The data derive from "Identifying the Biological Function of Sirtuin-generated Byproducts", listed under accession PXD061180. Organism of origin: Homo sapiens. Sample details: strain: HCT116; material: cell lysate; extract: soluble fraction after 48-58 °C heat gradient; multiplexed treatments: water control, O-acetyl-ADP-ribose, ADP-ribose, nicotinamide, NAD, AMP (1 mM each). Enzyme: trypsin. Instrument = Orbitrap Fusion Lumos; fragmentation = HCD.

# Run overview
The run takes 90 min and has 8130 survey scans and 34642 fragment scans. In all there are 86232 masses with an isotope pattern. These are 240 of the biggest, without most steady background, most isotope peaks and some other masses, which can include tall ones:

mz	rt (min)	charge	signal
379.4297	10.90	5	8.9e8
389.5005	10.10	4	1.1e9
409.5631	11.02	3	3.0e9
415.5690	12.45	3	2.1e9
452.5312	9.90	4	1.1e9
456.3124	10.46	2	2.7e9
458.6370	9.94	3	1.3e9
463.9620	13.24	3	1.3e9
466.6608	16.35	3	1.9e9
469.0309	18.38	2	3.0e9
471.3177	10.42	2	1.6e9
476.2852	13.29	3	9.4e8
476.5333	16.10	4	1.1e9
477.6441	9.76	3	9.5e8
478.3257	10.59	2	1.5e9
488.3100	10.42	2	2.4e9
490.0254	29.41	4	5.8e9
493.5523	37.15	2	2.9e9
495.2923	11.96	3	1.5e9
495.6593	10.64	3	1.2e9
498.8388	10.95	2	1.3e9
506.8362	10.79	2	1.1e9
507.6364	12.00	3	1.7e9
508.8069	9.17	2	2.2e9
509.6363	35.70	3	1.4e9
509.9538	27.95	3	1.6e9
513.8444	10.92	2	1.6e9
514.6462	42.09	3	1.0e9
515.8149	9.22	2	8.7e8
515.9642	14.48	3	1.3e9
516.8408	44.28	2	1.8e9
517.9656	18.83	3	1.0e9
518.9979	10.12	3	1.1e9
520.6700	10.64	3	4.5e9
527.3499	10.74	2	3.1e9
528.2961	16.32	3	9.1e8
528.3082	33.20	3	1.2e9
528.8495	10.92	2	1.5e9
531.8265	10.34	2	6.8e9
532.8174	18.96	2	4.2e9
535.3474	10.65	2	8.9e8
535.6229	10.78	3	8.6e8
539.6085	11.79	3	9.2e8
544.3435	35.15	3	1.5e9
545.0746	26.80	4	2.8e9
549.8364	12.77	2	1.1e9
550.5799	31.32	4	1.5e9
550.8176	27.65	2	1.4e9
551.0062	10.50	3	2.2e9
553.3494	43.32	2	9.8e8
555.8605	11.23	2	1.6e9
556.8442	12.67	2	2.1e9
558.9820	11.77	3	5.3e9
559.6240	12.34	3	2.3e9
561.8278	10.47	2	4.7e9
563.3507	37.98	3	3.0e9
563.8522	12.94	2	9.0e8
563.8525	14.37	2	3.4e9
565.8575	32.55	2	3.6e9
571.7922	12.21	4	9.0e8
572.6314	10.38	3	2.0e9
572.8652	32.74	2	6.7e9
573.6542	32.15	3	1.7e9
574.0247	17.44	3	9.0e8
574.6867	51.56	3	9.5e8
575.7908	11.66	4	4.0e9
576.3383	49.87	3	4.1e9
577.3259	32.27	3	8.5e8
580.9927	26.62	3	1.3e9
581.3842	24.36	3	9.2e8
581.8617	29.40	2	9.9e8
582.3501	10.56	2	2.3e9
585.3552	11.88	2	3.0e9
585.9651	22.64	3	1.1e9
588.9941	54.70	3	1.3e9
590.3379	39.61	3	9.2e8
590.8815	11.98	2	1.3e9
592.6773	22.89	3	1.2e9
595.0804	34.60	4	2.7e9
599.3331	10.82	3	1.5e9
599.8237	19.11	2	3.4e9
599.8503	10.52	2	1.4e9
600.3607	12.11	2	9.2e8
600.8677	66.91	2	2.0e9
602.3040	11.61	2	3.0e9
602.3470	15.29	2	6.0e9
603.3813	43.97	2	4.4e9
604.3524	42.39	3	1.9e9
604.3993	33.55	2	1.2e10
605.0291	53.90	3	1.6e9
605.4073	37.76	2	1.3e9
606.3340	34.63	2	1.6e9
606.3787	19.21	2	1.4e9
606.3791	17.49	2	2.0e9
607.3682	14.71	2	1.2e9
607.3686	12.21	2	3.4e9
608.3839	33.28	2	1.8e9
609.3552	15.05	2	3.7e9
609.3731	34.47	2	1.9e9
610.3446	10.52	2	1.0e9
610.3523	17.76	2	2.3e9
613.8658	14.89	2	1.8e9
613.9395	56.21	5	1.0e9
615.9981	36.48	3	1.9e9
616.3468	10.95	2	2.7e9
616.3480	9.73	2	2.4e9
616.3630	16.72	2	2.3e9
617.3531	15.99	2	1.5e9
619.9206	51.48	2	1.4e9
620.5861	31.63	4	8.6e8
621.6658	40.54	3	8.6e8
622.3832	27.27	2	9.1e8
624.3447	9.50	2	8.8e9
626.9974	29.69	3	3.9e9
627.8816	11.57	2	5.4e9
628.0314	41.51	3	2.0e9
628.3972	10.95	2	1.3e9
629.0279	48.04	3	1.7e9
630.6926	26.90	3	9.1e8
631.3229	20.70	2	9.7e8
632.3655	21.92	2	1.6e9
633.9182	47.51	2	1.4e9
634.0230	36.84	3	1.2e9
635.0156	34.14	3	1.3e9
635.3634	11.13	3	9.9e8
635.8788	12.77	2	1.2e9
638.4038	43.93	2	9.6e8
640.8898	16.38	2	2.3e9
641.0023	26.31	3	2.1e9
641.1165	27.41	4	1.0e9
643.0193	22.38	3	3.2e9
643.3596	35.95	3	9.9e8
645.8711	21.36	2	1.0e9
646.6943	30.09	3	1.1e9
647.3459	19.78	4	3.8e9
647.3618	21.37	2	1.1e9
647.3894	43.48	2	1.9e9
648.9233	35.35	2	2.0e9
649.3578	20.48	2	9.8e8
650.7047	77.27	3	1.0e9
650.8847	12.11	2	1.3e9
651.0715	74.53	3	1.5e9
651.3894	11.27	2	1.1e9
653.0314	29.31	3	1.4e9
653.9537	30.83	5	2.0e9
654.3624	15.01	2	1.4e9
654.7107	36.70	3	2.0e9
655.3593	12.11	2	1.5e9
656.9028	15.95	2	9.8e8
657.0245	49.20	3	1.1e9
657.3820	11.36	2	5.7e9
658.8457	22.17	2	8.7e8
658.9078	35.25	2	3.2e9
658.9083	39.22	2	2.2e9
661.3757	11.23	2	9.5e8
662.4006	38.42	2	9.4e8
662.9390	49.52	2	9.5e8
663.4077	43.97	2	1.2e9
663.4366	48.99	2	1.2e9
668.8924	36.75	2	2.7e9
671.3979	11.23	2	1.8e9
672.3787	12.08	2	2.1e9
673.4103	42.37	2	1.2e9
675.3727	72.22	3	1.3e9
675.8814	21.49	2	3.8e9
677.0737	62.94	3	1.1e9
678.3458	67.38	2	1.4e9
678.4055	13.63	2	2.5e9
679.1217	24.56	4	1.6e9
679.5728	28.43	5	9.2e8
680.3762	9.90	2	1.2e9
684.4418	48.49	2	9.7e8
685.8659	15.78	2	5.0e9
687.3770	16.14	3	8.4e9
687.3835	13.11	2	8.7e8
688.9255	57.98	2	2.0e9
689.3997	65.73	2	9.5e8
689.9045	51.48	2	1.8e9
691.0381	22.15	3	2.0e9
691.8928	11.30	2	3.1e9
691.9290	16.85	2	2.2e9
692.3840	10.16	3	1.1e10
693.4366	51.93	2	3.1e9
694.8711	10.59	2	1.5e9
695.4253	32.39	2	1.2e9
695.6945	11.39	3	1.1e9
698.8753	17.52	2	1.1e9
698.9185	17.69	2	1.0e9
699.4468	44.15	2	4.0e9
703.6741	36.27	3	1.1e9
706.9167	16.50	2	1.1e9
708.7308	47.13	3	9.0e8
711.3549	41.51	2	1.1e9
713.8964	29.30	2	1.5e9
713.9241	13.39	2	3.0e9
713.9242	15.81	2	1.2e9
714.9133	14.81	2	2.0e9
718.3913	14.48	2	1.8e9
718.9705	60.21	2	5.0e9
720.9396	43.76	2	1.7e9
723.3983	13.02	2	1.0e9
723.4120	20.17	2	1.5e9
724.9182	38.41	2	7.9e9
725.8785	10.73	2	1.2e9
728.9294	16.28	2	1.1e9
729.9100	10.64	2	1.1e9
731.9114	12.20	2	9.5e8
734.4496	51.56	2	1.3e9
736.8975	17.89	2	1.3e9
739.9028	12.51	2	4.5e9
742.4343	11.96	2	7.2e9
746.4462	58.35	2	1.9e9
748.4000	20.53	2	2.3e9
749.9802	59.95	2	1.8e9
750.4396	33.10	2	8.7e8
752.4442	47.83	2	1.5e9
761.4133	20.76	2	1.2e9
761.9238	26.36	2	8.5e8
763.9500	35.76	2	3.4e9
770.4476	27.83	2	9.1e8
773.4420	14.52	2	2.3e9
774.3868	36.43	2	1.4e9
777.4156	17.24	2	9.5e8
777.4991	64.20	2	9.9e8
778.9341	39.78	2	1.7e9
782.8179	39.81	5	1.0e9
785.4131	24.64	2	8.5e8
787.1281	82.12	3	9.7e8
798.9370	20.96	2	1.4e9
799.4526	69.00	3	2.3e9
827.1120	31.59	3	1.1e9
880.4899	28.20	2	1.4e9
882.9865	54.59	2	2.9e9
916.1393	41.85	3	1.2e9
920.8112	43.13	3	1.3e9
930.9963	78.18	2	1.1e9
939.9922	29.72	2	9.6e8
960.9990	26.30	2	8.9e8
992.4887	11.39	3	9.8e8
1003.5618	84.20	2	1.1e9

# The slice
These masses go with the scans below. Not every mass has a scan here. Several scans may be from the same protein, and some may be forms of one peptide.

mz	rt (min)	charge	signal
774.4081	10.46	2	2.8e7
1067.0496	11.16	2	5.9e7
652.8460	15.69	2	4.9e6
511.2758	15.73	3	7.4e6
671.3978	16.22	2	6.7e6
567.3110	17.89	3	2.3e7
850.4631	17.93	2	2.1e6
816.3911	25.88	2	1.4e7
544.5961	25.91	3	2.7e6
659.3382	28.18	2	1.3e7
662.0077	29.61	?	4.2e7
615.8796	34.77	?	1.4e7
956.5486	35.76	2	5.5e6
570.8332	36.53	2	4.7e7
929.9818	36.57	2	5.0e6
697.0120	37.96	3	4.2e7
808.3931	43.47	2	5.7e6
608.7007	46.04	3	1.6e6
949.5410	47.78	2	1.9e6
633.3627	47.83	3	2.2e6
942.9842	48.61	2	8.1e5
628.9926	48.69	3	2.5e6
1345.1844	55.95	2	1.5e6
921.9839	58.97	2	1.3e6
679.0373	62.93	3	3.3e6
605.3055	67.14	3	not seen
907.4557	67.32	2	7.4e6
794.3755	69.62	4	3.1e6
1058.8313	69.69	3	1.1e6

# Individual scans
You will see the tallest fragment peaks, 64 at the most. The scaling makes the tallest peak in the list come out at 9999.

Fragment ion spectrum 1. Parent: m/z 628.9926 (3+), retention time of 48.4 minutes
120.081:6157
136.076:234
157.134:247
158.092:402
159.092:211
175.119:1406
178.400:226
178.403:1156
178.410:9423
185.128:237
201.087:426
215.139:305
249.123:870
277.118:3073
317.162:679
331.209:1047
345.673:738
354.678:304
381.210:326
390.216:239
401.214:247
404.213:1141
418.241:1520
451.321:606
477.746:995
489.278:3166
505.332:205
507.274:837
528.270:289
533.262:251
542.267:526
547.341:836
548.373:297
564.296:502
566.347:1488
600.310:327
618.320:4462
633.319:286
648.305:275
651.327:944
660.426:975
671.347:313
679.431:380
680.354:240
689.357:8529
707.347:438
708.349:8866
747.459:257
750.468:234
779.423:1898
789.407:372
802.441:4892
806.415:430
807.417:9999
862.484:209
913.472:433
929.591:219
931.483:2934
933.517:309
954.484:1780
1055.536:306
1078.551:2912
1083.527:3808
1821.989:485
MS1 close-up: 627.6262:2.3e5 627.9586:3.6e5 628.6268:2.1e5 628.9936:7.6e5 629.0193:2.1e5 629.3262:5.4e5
Call: (+304.21)-SDGSGVFEIAEASGVR (99%)
Identified fragments: y1 (175.119); y3 (331.209); y4 (418.241); y5 (489.278); y6 (618.320); y7 (689.357); y8 (802.441); y9 (931.483); y10 (1078.551); b2 (507.274); b3 (564.296); b4 (651.327); b5 (708.349); b6 (807.417); b7 (954.484); b8 (1083.527); y1-NH3 (158.092); y4-NH3 (401.214); y6-H2O (600.310); y7-H2O (671.347); y9-H2O (913.472); b4-H2O (633.319); b6-H2O (789.407); a5 (680.354); a6 (779.423); a8 (1055.536); internal-IA-CO (157.134); internal-IA (185.128); internal-AE (201.087); internal-FE-CO (249.123); internal-FE (277.118); imm. F (120.081)

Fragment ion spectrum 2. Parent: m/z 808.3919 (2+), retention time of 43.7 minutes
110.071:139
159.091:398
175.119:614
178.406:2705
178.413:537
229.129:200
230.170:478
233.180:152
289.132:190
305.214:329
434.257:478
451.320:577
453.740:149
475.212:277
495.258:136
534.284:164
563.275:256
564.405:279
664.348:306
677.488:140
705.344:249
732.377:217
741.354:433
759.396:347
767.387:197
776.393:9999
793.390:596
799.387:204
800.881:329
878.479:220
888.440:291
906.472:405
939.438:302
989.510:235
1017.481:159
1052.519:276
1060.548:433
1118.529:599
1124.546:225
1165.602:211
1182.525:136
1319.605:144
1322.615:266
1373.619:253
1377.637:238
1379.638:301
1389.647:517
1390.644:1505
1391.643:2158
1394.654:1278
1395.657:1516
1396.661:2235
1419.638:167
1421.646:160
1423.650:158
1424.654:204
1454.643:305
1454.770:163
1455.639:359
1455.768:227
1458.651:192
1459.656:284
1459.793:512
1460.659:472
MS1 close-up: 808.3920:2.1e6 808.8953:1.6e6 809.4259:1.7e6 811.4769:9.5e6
Call: (+304.21)-ETEELM(+15.99)AWMR (90%)
Identified fragments: y1 (175.119); y4 (563.275); y9 (1182.525); b1 (434.257); b3 (664.348); b4 (793.390); b5 (906.472); b7 (1124.546); y2-NH3 (289.132); y3-NH3 (475.212); y6-CH4SO (759.396); y7-CH4SO (888.440); y8-CH4SO (1017.481); y9-CH4SO (1118.529); b6-CH4SO (989.510); b7-CH4SO (1060.548); b9-H2O (1423.650); a5 (878.479); parent-CH4SO++ (776.393); parent-H2O++ (799.387); imm. W (159.091); whole tag (305.214); b9-H2O isotope (1424.654)

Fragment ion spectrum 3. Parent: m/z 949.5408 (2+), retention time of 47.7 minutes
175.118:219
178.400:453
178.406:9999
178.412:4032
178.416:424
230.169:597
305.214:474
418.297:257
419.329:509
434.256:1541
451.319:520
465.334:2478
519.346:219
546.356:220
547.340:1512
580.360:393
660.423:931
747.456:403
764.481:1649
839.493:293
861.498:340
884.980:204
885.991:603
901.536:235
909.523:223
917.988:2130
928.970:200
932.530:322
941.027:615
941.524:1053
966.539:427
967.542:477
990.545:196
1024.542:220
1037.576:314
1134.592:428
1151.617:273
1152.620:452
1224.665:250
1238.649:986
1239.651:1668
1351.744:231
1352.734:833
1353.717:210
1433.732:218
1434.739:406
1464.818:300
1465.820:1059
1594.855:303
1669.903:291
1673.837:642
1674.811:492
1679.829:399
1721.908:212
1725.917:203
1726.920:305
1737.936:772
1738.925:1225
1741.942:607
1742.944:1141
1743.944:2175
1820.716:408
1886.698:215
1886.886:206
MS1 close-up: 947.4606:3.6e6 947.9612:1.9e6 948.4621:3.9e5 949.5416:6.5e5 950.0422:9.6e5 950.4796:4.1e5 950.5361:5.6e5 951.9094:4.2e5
Call: (+304.21)-ELISNASDALEK(+304.21) (99%)
Identified fragments: y1 (451.319); y2 (580.360); y4 (764.481); y6 (966.539); y7 (1037.576); y8 (1151.617); y9 (1238.649); y10 (1351.744); y11 (1464.818); b1 (434.256); b2 (547.340); b3 (660.423); b4 (747.456); b5 (861.498); b6 (932.530); b8 (1134.592); a2 (519.346); parent-NH3++ (941.027); whole tag (305.214); parent-NH3++ isotope (941.524); y6 isotope (967.542)

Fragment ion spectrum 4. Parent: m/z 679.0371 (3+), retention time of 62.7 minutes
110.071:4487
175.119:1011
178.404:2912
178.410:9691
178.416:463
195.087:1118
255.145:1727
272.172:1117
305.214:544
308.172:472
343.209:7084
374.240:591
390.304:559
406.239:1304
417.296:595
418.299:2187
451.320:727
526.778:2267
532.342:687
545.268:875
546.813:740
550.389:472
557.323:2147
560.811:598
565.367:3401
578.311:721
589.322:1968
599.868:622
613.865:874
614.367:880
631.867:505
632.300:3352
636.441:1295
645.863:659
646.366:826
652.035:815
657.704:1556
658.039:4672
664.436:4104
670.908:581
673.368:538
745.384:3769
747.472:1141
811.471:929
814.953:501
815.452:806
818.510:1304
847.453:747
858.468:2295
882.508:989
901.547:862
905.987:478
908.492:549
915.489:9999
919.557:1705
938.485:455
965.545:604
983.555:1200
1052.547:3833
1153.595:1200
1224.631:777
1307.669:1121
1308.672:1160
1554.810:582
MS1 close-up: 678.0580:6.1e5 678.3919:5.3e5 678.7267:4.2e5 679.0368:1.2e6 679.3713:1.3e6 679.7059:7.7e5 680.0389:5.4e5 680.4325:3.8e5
Call: (+304.21)-IFVM(+15.99)ATHGLLSSDAPR (99%)
Identified fragments: y1 (175.119); y2 (272.172); y3 (343.209); y5 (545.268); y6 (632.300); y7 (745.384); y8 (858.468); y9 (915.489); y10 (1052.547); y10++ (526.778); y11 (1153.595); y12 (1224.631); b1 (418.299); b2 (565.367); b3 (664.436); b4 (811.471); b5 (882.508); b6 (983.555); b7++ (560.811); b8++ (589.322); b9++ (645.863); y2-NH3 (255.145); y13-CH4SO (1307.669); b4-CH4SO (747.472); b5-CH4SO (818.510); b6-CH4SO (919.557); b6-H2O (965.545); a1 (390.304); a3 (636.441); parent-CH4SO+++ (657.704); parent-NH3+++ (673.368); internal-HG (195.087); internal-HGL (308.172); imm. H (110.071); whole tag (305.214); b9++ isotope (646.366); y13-CH4SO isotope (1308.672)

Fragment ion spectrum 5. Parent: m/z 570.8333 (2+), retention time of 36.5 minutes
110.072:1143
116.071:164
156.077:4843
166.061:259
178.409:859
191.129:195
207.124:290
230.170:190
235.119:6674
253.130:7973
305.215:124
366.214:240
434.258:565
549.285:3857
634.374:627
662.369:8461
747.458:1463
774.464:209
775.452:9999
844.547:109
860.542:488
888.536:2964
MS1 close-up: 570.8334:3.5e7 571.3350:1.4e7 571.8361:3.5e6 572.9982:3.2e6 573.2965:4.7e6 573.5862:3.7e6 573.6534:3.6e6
Call: (+304.21)-EDLIIPH (90%) / (+304.21)-EDLILPH (10%)
Identified fragments under the best match: y1 (156.077); y2 (253.130); y3 (366.214); b1 (434.258); b2 (549.285); b3 (662.369); b4 (775.452); b5 (888.536); y2-H2O (235.119); a3 (634.374); a4 (747.458); a5 (860.542); imm. H (110.072); whole tag (305.215)

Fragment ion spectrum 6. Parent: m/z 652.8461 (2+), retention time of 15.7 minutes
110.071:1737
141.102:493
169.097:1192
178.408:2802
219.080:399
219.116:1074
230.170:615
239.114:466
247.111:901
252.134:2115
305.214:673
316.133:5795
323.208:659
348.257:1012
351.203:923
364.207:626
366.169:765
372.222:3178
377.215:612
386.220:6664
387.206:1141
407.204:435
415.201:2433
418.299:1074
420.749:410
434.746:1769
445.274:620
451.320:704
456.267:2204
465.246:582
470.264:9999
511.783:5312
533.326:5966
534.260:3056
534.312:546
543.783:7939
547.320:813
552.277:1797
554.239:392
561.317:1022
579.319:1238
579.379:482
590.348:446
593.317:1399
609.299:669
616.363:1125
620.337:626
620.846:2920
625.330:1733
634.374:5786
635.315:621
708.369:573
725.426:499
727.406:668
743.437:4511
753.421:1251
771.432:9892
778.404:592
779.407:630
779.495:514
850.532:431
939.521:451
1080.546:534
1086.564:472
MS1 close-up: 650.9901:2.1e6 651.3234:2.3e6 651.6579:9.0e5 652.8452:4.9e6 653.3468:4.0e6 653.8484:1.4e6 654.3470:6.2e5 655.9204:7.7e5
Call: (+304.21)-LDTHPAM(+15.99)VT (99%)
Identified fragments: y3 (366.169); y5 (534.260); b1 (418.299); b2 (533.326); b3 (634.374); b4 (771.432); b4++ (386.220); b5++ (434.746); b6 (939.521); b6++ (470.264); b7 (1086.564); b7++ (543.783); b8++ (593.317); y7-CH4SO (708.369); b3-H2O (616.363); b4-H2O (753.421); b4-H2O++ (377.215); a4 (743.437); parent-CH4SO++ (620.846); internal-PA-CO (141.102); internal-PA (169.097); internal-AM(+15.99) (219.080); internal-M(+15.99)V-CO (219.116); internal-TH (239.114); internal-M(+15.99)V (247.111); internal-PAM(+15.99) (316.133); internal-THPA (407.204); internal-PAM(+15.99)V (415.201); imm. H (110.071); whole tag (305.214)

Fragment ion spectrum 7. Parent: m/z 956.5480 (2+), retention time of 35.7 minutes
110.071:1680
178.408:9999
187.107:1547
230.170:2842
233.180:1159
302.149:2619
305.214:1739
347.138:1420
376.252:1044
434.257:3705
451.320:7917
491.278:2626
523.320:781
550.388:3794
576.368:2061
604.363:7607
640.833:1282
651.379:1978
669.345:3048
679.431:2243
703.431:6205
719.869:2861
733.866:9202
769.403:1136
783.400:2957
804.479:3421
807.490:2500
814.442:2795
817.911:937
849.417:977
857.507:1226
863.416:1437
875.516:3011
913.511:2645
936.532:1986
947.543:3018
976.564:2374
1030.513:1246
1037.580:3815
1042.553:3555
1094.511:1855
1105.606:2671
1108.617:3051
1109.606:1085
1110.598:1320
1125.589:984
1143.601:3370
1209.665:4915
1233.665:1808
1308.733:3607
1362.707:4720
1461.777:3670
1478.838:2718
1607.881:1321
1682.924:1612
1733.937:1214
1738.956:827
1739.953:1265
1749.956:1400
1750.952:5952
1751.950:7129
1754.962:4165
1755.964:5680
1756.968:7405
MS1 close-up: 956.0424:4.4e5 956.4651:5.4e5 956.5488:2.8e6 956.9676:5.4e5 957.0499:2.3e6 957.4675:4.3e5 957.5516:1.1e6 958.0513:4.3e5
Call: (+304.21)-EGIVTATEQEVK(+304.21) (99%)
Identified fragments: y1 (451.320); y2 (550.388); y3 (679.431); y4 (807.490); y5 (936.532); y6 (1037.580); y7 (1108.617); y8 (1209.665); y9 (1308.733); y11 (1478.838); b1 (434.257); b2 (491.278); b3 (604.363); b4 (703.431); b5 (804.479); b6 (875.516); b7 (976.564); b8 (1105.606); b9 (1233.665); b10 (1362.707); b11 (1461.777); b6-H2O (857.507); a3 (576.368); parent-H2O++ (947.543); whole tag (305.214)

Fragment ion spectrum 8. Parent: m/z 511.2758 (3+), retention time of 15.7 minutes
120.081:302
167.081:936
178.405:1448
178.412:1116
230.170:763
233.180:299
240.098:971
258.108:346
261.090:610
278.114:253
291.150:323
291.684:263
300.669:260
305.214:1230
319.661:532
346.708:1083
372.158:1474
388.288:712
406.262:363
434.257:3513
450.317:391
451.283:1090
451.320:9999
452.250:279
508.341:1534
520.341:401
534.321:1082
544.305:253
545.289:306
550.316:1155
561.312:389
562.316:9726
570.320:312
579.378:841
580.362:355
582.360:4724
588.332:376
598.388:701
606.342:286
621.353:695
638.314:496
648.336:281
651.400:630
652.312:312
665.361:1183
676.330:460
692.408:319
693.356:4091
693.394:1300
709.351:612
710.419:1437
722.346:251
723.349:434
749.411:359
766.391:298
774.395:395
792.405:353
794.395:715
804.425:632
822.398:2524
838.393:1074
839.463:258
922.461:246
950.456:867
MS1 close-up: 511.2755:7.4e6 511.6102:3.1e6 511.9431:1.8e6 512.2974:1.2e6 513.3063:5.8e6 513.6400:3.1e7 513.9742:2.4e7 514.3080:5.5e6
Call: (+304.21)-EQMEQMK(+304.21) (99%)
Identified fragments: y1 (451.320); y2 (582.360); y2++ (291.684); y3 (710.419); y4 (839.463); b1 (434.257); b2 (562.316); b3 (693.356); b4 (822.398); b5 (950.456); y3-H2O (692.408); y3-NH3 (693.394); b2-H2O (544.305); b2-NH3 (545.289); b3-NH3 (676.330); a1 (406.262); a2 (534.321); a3 (665.361); a5 (922.461); internal-EQ-H2O (240.098); internal-EQ (258.108); internal-ME (261.090); whole tag (305.214)

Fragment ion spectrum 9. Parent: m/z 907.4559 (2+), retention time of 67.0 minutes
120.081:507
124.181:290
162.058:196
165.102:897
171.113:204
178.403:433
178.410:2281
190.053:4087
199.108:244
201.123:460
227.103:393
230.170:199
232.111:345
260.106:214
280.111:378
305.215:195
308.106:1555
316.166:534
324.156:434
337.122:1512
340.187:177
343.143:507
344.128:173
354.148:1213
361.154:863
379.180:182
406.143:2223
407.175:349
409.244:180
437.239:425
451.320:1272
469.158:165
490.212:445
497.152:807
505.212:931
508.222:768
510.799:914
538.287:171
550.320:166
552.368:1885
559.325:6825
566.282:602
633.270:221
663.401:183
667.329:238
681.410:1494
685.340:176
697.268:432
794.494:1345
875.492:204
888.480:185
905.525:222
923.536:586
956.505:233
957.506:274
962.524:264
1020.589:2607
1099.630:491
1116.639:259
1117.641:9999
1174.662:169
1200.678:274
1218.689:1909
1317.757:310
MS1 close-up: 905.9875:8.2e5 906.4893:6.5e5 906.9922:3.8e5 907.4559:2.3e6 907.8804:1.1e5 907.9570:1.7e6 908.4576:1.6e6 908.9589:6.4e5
Call: (+42.01)-M(+15.99)FC(+57.02)VTPPELETK(+304.21) (99%)
Identified fragments: y1 (451.320); y2 (552.368); y3 (681.410); y4 (794.494); y5 (923.536); y6 (1020.589); y6++ (510.799); y7 (1117.641); y7++ (559.325); y8 (1218.689); y9 (1317.757); b1 (190.053); b2 (337.122); b3 (497.152); b5 (697.268); y3-H2O (663.401); y5-H2O (905.525); y7-H2O (1099.630); y7-H2O++ (550.320); y8-H2O (1200.678); b5-CH4SO (633.270); a1 (162.058); a3 (469.158); internal-TP-CO (171.113); internal-TP (199.108); internal-VT (201.123); internal-PE (227.103); internal-C(+57.02)V-CO (232.111); internal-C(+57.02)V (260.106); internal-FC(+57.02)-CO (280.111); internal-FC(+57.02) (308.106); internal-PPE (324.156); internal-PEL (340.187); internal-C(+57.02)VT-H2O (343.143); internal-C(+57.02)VT (361.154); internal-FC(+57.02)V (407.175); internal-PPEL (437.239); internal-FC(+57.02)VT (508.222); internal-PPELE (566.282); internal-PPELET (667.329); imm. F (120.081); whole tag (305.215)

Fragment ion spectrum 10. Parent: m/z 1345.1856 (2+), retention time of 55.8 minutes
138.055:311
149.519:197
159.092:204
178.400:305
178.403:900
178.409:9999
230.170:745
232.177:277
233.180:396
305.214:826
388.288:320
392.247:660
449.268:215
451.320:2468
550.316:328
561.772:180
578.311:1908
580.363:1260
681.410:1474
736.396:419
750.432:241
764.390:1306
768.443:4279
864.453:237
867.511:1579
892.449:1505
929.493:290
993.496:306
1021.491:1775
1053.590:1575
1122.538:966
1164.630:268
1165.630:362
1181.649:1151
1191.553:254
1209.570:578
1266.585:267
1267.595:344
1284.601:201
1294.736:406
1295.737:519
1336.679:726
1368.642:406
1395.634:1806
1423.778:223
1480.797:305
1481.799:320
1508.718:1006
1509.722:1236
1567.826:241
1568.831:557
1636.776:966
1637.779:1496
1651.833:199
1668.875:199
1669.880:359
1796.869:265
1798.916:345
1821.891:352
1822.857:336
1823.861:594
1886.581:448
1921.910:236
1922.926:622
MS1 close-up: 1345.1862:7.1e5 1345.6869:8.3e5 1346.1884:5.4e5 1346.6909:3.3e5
Call: (+304.21)-SGEWQETSGEIQWVSTEK(+304.21) (99%)
Identified fragments: y1 (451.320); y2 (580.363); y3 (681.410); y4 (768.443); y5 (867.511); y6 (1053.590); y7 (1181.649); y8 (1294.736); y9 (1423.778); y10 (1480.797); y11 (1567.826); y12 (1668.875); b1 (392.247); b2 (449.268); b3 (578.311); b4 (764.390); b5 (892.449); b6 (1021.491); b7 (1122.538); b8 (1209.570); b9 (1266.585); b10 (1395.634); b11 (1508.718); b12 (1636.776); b13 (1822.857); b14 (1921.910); y4-H2O (750.432); y7-NH3 (1164.630); b8-H2O (1191.553); a3 (550.316); a4 (736.396); a5 (864.453); a6 (993.496); parent-NH3++ (1336.679); imm. W (159.092); whole tag (305.214); y7-NH3 isotope (1165.630); b9 isotope (1267.595); y8 isotope (1295.737); y10 isotope (1481.799); b11 isotope (1509.722); b12 isotope (1637.779); y12 isotope (1669.880); b13 isotope (1823.861)

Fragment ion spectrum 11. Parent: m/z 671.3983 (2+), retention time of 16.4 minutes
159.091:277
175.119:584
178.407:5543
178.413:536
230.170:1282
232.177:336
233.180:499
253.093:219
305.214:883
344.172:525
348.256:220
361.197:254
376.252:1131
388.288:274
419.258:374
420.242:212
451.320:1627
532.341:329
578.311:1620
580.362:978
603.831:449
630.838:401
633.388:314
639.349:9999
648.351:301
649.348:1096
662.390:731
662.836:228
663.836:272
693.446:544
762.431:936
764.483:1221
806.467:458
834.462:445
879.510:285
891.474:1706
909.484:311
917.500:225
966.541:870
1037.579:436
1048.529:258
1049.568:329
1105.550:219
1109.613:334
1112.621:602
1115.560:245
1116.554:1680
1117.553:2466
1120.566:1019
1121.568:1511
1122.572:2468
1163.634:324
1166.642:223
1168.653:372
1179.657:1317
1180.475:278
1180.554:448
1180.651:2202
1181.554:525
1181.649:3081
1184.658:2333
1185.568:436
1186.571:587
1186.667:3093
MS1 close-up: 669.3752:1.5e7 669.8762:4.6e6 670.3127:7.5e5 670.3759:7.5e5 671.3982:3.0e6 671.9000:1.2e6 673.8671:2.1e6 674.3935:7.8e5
Against scan 3, this peptide measures about 556.29 Da lighter. The peaks in common include that scan's y1, y2, y4 and y6. Moved by the same mass: scan 3's b6 to 376.252 (b1 here), b8 to 578.311 (b3 here).
Call: (+304.21)-ASDALEK(+304.21) (99%)
Identified fragments: y1 (451.320); y2 (580.362); y3 (693.446); y4 (764.483); y5 (879.510); y6 (966.541); b1 (376.252); b3 (578.311); b4 (649.348); b5 (762.431); b6 (891.474); a1 (348.256); parent-H2O++ (662.390); whole tag (305.214)

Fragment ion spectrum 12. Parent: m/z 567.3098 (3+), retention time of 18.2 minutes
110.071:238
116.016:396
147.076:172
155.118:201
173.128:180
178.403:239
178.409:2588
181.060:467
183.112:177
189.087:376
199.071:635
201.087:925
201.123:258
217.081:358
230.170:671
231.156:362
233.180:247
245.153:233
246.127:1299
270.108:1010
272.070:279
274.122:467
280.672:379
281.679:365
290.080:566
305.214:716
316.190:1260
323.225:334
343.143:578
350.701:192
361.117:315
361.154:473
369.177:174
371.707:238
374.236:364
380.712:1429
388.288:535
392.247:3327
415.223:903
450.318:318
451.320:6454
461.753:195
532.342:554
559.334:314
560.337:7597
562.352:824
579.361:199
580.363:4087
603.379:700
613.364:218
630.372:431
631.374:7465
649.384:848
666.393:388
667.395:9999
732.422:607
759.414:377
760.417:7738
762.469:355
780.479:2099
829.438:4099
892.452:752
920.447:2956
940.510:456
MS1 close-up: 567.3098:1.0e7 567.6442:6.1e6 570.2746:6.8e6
Call: (+304.21)-SPAAEC(+57.02)LSEK(+304.21) (99%)
Identified fragments: y1 (451.320); y2 (580.363); y3 (667.395); y4 (780.479); y5 (940.510); b1 (392.247); b3 (560.337); b4 (631.374); b5 (760.417); b6 (920.447); y2-H2O (562.352); y2-H2O++ (281.679); y3-H2O (649.384); y4-H2O (762.469); y5-H2O++ (461.753); b4-H2O (613.364); a3 (532.342); a4 (603.379); a5 (732.422); a6 (892.452); internal-LS-CO (173.128); internal-LS-H2O (183.112); internal-SE-CO (189.087); internal-SE-H2O (199.071); internal-AE (201.087); internal-LS (201.123); internal-SE (217.081); internal-C(+57.02)L-CO (246.127); internal-EC(+57.02)-H2O (272.070); internal-C(+57.02)L (274.122); internal-EC(+57.02) (290.080); internal-C(+57.02)LS-H2O (343.143); internal-AEC(+57.02) (361.117); internal-C(+57.02)LS (361.154); internal-PAAE (369.177); whole tag (305.214)

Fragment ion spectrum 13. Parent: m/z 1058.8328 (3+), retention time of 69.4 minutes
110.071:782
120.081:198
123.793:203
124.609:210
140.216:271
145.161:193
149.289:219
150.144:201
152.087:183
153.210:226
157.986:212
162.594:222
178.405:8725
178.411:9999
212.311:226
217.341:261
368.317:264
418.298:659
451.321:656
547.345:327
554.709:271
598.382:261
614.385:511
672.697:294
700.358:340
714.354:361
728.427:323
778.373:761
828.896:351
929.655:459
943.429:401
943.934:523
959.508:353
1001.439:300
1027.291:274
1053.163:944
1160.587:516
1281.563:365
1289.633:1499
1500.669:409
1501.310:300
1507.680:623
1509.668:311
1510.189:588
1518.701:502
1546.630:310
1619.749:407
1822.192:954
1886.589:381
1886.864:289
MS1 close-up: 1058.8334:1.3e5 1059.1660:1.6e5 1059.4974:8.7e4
Call: (+304.21)-LEFFGFEDHETGGDEGGSGSSNYK(+304.21) (90%)
Identified fragments: y1 (451.321); y2 (614.385); y3 (728.427); y6 (959.508); y9 (1160.587); y13 (1518.701); y14 (1619.749); b1 (418.298); b2 (547.345); b8 (1289.633); b10++ (778.373); b11++ (828.896); b14++ (943.429); parent-NH3+++ (1053.163); imm. H (110.071); imm. F (120.081); b14++ isotope (943.934)

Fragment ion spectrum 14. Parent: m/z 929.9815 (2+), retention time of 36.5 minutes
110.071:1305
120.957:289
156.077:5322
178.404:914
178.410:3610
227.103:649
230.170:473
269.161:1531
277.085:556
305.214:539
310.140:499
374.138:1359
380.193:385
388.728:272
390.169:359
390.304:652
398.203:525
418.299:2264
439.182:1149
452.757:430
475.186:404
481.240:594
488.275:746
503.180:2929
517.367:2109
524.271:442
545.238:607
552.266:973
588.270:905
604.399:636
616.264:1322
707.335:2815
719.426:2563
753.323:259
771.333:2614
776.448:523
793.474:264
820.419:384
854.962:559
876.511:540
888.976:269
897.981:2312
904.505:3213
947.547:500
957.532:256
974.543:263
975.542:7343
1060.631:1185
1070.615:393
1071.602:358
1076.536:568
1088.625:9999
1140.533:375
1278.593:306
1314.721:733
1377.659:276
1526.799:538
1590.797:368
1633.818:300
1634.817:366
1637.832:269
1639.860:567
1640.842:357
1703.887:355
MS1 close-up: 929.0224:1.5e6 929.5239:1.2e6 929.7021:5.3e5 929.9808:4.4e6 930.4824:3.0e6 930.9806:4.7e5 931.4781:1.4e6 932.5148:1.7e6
Call: (+304.21)-LVSDGQALPEM(+15.99)EIH (99%)
Identified fragments: y1 (156.077); y2 (269.161); y3 (398.203); y4 (545.238); y6 (771.333); y10 (1140.533); b1 (418.299); b2 (517.367); b3 (604.399); b4 (719.426); b5 (776.448); b6 (904.505); b7 (975.542); b8 (1088.625); b10 (1314.721); b12 (1590.797); b13 (1703.887); y3-H2O (380.193); y4-CH4SO (481.240); y6-CH4SO (707.335); y6-H2O (753.323); y7-CH4SO (820.419); y10-CH4SO (1076.536); y12-CH4SO (1278.593); y13-CH4SO (1377.659); b7-H2O (957.532); b8-H2O (1070.615); b8-NH3 (1071.602); b12-CH4SO (1526.799); a1 (390.304); a6 (876.511); a7 (947.547); a8 (1060.631); parent-CH4SO++ (897.981); internal-PE (227.103); internal-EM(+15.99) (277.085); internal-PEM(+15.99) (374.138); internal-M(+15.99)EI (390.169); internal-PEM(+15.99)E (503.180); internal-PEM(+15.99)EI (616.264); imm. H (110.071); whole tag (305.214)

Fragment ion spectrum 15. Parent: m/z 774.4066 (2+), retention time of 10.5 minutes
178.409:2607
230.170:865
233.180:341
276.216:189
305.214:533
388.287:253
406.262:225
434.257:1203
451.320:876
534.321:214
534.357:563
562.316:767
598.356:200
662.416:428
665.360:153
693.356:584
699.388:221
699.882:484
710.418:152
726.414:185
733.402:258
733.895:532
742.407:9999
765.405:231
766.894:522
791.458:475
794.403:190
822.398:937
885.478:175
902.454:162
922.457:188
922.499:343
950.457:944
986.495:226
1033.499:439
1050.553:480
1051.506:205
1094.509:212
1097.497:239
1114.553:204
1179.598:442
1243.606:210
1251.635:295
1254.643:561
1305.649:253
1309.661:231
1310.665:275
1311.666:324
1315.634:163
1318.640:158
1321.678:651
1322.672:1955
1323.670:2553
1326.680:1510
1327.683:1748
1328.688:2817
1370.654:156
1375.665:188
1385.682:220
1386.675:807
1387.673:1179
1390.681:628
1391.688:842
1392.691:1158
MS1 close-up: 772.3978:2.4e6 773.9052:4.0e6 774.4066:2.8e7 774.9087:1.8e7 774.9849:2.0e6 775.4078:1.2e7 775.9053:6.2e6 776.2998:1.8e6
Compared with scan 8, this peptide measures about 15.99 Da heavier. The peaks in common include scan 8's b1, b2, b3, b4, b5 and y1. Shifted by that mass: scan 8's y2 to 598.356, y3 to 726.414.
Call: (+304.21)-EQMEQM(+15.99)K(+304.21) (99%)
Identified fragments: y1 (451.320); y2 (598.356); y3 (726.414); y5 (986.495); y6 (1114.553); b1 (434.257); b2 (562.316); b3 (693.356); b4 (822.398); b5 (950.457); b6 (1097.497); y2-CH4SO (534.357); y3-CH4SO (662.416); y4-CH4SO (791.458); y5-CH4SO (922.499); y6-CH4SO (1050.553); b6-CH4SO (1033.499); a1 (406.262); a2 (534.321); a3 (665.360); a4 (794.403); a5 (922.457); parent-CH4SO++ (742.407); parent-H2O++ (765.405); whole tag (305.214)

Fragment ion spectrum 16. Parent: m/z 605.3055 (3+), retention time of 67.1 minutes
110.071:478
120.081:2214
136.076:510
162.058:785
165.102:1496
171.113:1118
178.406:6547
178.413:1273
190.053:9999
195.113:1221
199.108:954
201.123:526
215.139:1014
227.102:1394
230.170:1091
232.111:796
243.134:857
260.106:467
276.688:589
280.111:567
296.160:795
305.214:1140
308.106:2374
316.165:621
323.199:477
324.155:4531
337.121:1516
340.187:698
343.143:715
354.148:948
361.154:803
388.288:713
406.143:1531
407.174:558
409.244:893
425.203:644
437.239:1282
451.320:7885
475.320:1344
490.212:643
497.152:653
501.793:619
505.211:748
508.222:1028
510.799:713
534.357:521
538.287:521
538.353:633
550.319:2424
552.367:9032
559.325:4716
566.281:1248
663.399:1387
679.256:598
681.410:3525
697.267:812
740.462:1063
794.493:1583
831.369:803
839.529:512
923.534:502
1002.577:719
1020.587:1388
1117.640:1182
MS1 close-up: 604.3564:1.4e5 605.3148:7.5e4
The same neutral mass as scan 9, in a different charge state and at about the same time. Recurring here: scan 9's y2, y3, y4, y5, y6, y6++, y7 and y7++.
Call: (+42.01)-M(+15.99)FC(+57.02)VTPPELETK(+304.21) (99%)
Identified fragments: y1 (451.320); y2 (552.367); y2++ (276.688); y3 (681.410); y4 (794.493); y5 (923.534); y6 (1020.587); y6++ (510.799); y7 (1117.640); y7++ (559.325); b1 (190.053); b2 (337.121); b3 (497.152); b5 (697.267); y2-H2O (534.357); y3-H2O (663.399); y6-H2O (1002.577); y6-H2O++ (501.793); y7-H2O++ (550.319); b5-H2O (679.256); a1 (162.058); internal-TP-CO (171.113); internal-PP (195.113); internal-TP (199.108); internal-VT (201.123); internal-EL-CO (215.139); internal-PE (227.102); internal-C(+57.02)V-CO (232.111); internal-EL (243.134); internal-C(+57.02)V (260.106); internal-FC(+57.02)-CO (280.111); internal-TPP (296.160); internal-FC(+57.02) (308.106); internal-PPE (324.155); internal-PEL (340.187); internal-C(+57.02)VT-H2O (343.143); internal-C(+57.02)VT (361.154); internal-FC(+57.02)V (407.174); internal-TPPE (425.203); internal-PPEL (437.239); internal-FC(+57.02)VT (508.222); internal-PPELE (566.281); imm. F (120.081); whole tag (305.214)

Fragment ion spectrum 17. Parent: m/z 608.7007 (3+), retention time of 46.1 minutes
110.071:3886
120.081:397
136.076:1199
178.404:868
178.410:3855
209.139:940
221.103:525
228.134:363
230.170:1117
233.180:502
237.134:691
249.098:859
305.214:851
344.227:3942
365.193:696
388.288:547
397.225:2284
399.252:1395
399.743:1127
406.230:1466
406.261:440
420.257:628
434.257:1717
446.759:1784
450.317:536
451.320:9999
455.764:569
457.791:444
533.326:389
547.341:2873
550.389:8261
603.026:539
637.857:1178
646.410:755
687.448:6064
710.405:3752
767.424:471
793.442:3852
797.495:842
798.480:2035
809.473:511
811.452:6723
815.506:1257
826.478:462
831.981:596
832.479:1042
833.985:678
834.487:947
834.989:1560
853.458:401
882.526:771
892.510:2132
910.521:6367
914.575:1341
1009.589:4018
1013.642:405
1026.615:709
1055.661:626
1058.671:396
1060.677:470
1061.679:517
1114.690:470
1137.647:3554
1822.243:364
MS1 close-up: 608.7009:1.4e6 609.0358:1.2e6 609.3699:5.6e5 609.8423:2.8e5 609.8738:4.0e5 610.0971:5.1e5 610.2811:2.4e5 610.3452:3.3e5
Call: (+304.21)-ELYTVVQHVK(+304.21) (99%)
Identified fragments: y1 (451.320); y2 (550.389); y3 (687.448); y3++ (344.227); y4 (815.506); y5 (914.575); y5++ (457.791); y6 (1013.642); y7 (1114.690); b1 (434.257); b2 (547.341); b3 (710.405); b4 (811.452); b5 (910.521); b6 (1009.589); b7 (1137.647); b8++ (637.857); y4-H2O (797.495); y4-NH3 (798.480); y4-NH3++ (399.743); b4-H2O (793.442); b5-H2O (892.510); a1 (406.261); a5 (882.526); parent-NH3+++ (603.026); internal-HV-CO (209.139); internal-VQ (228.134); internal-HV (237.134); internal-VQH (365.193); imm. H (110.071); imm. Y (136.076); whole tag (305.214)

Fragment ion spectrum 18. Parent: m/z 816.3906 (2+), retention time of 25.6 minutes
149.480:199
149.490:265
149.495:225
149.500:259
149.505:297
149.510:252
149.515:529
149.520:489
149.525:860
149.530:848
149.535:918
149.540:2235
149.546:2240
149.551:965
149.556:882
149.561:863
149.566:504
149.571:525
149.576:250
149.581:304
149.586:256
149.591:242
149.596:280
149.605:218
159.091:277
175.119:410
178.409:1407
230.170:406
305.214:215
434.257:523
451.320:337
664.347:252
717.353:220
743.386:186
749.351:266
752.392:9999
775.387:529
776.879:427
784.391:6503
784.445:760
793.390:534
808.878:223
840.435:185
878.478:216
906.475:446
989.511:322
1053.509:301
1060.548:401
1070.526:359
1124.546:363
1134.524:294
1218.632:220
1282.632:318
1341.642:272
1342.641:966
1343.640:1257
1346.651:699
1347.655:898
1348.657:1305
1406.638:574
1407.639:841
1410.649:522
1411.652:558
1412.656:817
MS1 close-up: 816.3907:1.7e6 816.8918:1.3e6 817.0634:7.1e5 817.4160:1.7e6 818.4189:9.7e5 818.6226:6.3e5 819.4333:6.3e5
Against scan 2, the neutral mass is about 16.00 Da heavier. Shared peaks include that scan's b1, b3, b4, b5, b7 and y1.
Call: (+304.21)-ETEELM(+15.99)AWM(+15.99)R (90%)
Identified fragments: y1 (175.119); b1 (434.257); b3 (664.347); b4 (793.390); b5 (906.475); b6 (1053.509); b7 (1124.546); y6-CH4SO (775.387); y9-CH4SO (1134.524); b6-CH4SO (989.511); b7-CH4SO (1060.548); a5 (878.478); parent-CH4SO++ (784.391); imm. W (159.091); whole tag (305.214)

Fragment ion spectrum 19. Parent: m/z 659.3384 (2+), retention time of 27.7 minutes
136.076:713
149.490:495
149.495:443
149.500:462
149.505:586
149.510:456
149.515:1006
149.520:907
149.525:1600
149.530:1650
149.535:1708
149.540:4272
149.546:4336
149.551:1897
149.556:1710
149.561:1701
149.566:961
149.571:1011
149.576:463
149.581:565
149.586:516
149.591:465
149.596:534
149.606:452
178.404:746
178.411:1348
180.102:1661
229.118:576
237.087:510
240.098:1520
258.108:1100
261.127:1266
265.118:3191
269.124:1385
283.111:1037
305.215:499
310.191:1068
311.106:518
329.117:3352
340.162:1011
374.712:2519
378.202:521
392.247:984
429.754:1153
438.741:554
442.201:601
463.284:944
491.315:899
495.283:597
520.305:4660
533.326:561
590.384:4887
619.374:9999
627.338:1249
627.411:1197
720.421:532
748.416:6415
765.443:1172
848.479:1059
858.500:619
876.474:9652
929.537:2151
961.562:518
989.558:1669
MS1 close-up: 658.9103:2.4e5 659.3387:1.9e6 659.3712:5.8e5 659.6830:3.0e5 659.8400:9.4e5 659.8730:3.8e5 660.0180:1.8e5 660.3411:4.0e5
Call: (+304.21)-SAGVEQLM(+15.99)Y (99%)
Identified fragments: y2 (329.117); y3 (442.201); b1 (392.247); b2 (463.284); b3 (520.305); b4 (619.374); b5 (748.416); b6 (876.474); b7 (989.558); y2-CH4SO (265.118); y2-H2O (311.106); y3-CH4SO (378.202); a5 (720.421); a6 (848.479); a7 (961.562); parent-CH4SO++ (627.338); imm. Y (136.076); whole tag (305.215)

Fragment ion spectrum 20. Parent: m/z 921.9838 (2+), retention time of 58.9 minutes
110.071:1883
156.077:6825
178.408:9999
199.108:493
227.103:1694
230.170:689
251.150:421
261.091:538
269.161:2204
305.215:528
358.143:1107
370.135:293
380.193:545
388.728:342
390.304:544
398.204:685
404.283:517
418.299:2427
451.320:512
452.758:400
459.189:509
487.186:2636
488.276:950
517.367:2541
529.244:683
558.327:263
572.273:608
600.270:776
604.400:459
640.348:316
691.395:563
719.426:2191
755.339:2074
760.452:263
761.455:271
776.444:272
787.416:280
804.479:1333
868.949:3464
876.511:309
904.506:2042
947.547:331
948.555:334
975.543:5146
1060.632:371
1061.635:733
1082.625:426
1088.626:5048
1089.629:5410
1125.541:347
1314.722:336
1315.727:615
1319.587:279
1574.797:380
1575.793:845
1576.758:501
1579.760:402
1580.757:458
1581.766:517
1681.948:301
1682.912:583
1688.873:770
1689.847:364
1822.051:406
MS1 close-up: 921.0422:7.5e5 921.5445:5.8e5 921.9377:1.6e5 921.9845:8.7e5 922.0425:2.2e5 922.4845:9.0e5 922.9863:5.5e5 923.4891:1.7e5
Relative to scan 14, the neutral mass is about 16.00 Da lighter. The peaks in common include that scan's b5, b6, b7, b8, b10, y1, y2 and y3. Shifted by that mass: scan 14's b12 to 1574.797, y4 to 529.244, y6 to 755.339.
Call: (+304.21)-LVSDGQALPEMEIH (99%)
Identified fragments: y1 (156.077); y2 (269.161); y3 (398.204); y4 (529.244); y6 (755.339); b1 (418.299); b2 (517.367); b3 (604.400); b4 (719.426); b5 (776.444); b6 (904.506); b7 (975.543); b8 (1088.626); b10 (1314.722); b12 (1574.797); y2-H2O (251.150); y3-H2O (380.193); a1 (390.304); a6 (876.511); a7 (947.547); a8 (1060.632); internal-PE-CO (199.108); internal-PE (227.103); internal-EM (261.091); internal-PEM (358.143); internal-PEME (487.186); internal-PEMEI (600.270); imm. H (110.071); whole tag (305.215); a7 isotope (948.555); b8 isotope (1089.629)

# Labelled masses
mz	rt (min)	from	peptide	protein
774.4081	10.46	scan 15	(+304.21)-EQMEQM(+15.99)K(+304.21)	FAM50A
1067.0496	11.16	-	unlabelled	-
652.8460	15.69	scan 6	(+304.21)-LDTHPAM(+15.99)VT	TRAP1
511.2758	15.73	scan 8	(+304.21)-EQMEQMK(+304.21)	FAM50A
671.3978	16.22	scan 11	(+304.21)-ASDALEK(+304.21)	TRAP1
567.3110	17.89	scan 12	(+304.21)-SPAAEC(+57.02)LSEK(+304.21)	TRAP1
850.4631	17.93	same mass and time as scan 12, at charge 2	(+304.21)-SPAAEC(+57.02)LSEK(+304.21)	TRAP1
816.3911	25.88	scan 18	(+304.21)-ETEELM(+15.99)AWM(+15.99)R	TRAP1
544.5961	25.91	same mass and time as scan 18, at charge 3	(+304.21)-ETEELM(+15.99)AWM(+15.99)R	TRAP1
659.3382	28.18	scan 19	(+304.21)-SAGVEQLM(+15.99)Y	FAM50A
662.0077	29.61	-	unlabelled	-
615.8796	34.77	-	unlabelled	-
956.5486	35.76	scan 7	(+304.21)-EGIVTATEQEVK(+304.21)	TRAP1
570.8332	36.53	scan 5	(+304.21)-EDLIIPH	FAM50A (or a close relative)
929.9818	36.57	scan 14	(+304.21)-LVSDGQALPEM(+15.99)EIH	TRAP1
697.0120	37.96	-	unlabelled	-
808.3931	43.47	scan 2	(+304.21)-ETEELM(+15.99)AWMR	TRAP1
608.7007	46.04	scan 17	(+304.21)-ELYTVVQHVK(+304.21)	WAPL
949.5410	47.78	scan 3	(+304.21)-ELISNASDALEK(+304.21)	TRAP1
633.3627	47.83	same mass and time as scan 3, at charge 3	(+304.21)-ELISNASDALEK(+304.21)	TRAP1
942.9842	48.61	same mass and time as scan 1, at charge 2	(+304.21)-SDGSGVFEIAEASGVR	TRAP1
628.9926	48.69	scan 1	(+304.21)-SDGSGVFEIAEASGVR	TRAP1
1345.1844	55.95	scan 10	(+304.21)-SGEWQETSGEIQWVSTEK(+304.21)	WAPL
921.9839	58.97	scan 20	(+304.21)-LVSDGQALPEMEIH	TRAP1
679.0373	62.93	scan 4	(+304.21)-IFVM(+15.99)ATHGLLSSDAPR	PRPSAP2
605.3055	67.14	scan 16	(+42.01)-M(+15.99)FC(+57.02)VTPPELETK(+304.21)	PRPSAP2
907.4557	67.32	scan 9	(+42.01)-M(+15.99)FC(+57.02)VTPPELETK(+304.21)	PRPSAP2
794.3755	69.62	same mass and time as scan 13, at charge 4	(+304.21)-LEFFGFEDHETGGDEGGSGSSNYK(+304.21)	WAPL
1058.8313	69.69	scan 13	(+304.21)-LEFFGFEDHETGGDEGGSGSSNYK(+304.21)	WAPL

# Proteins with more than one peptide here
- Scans 1, 2, 3, 6, 7, 11, 12, 14, 18 and 20: 8 peptides of Heat shock protein 75 kDa, mitochondrial (TRAP1, Q12931). These scans cover residues 115-126, 131-144, 233-248, 450-461, 568-587 and 603-611 of its 704 residues.
- Scans 4, 9 and 16: 2 peptides of Phosphoribosyl pyrophosphate synthase-associated protein 2 (PRPSAP2, O60256). These scans cover residues 1-12 and 293-308 of its 369 residues.
- Scans 5, 8, 15 and 19: 3 peptides of Protein FAM50A (FAM50A, Q14320). These scans cover residues 26-32, 243-251 and 254-260 of its 339 residues. 1 of the peptides could also come from a close relative.
- Scans 10, 13 and 17: 3 peptides of Wings apart-like protein homolog (WAPL, Q7Z5K2). These scans cover residues 426-449, 631-640 and 1069-1086 of its 1190 residues.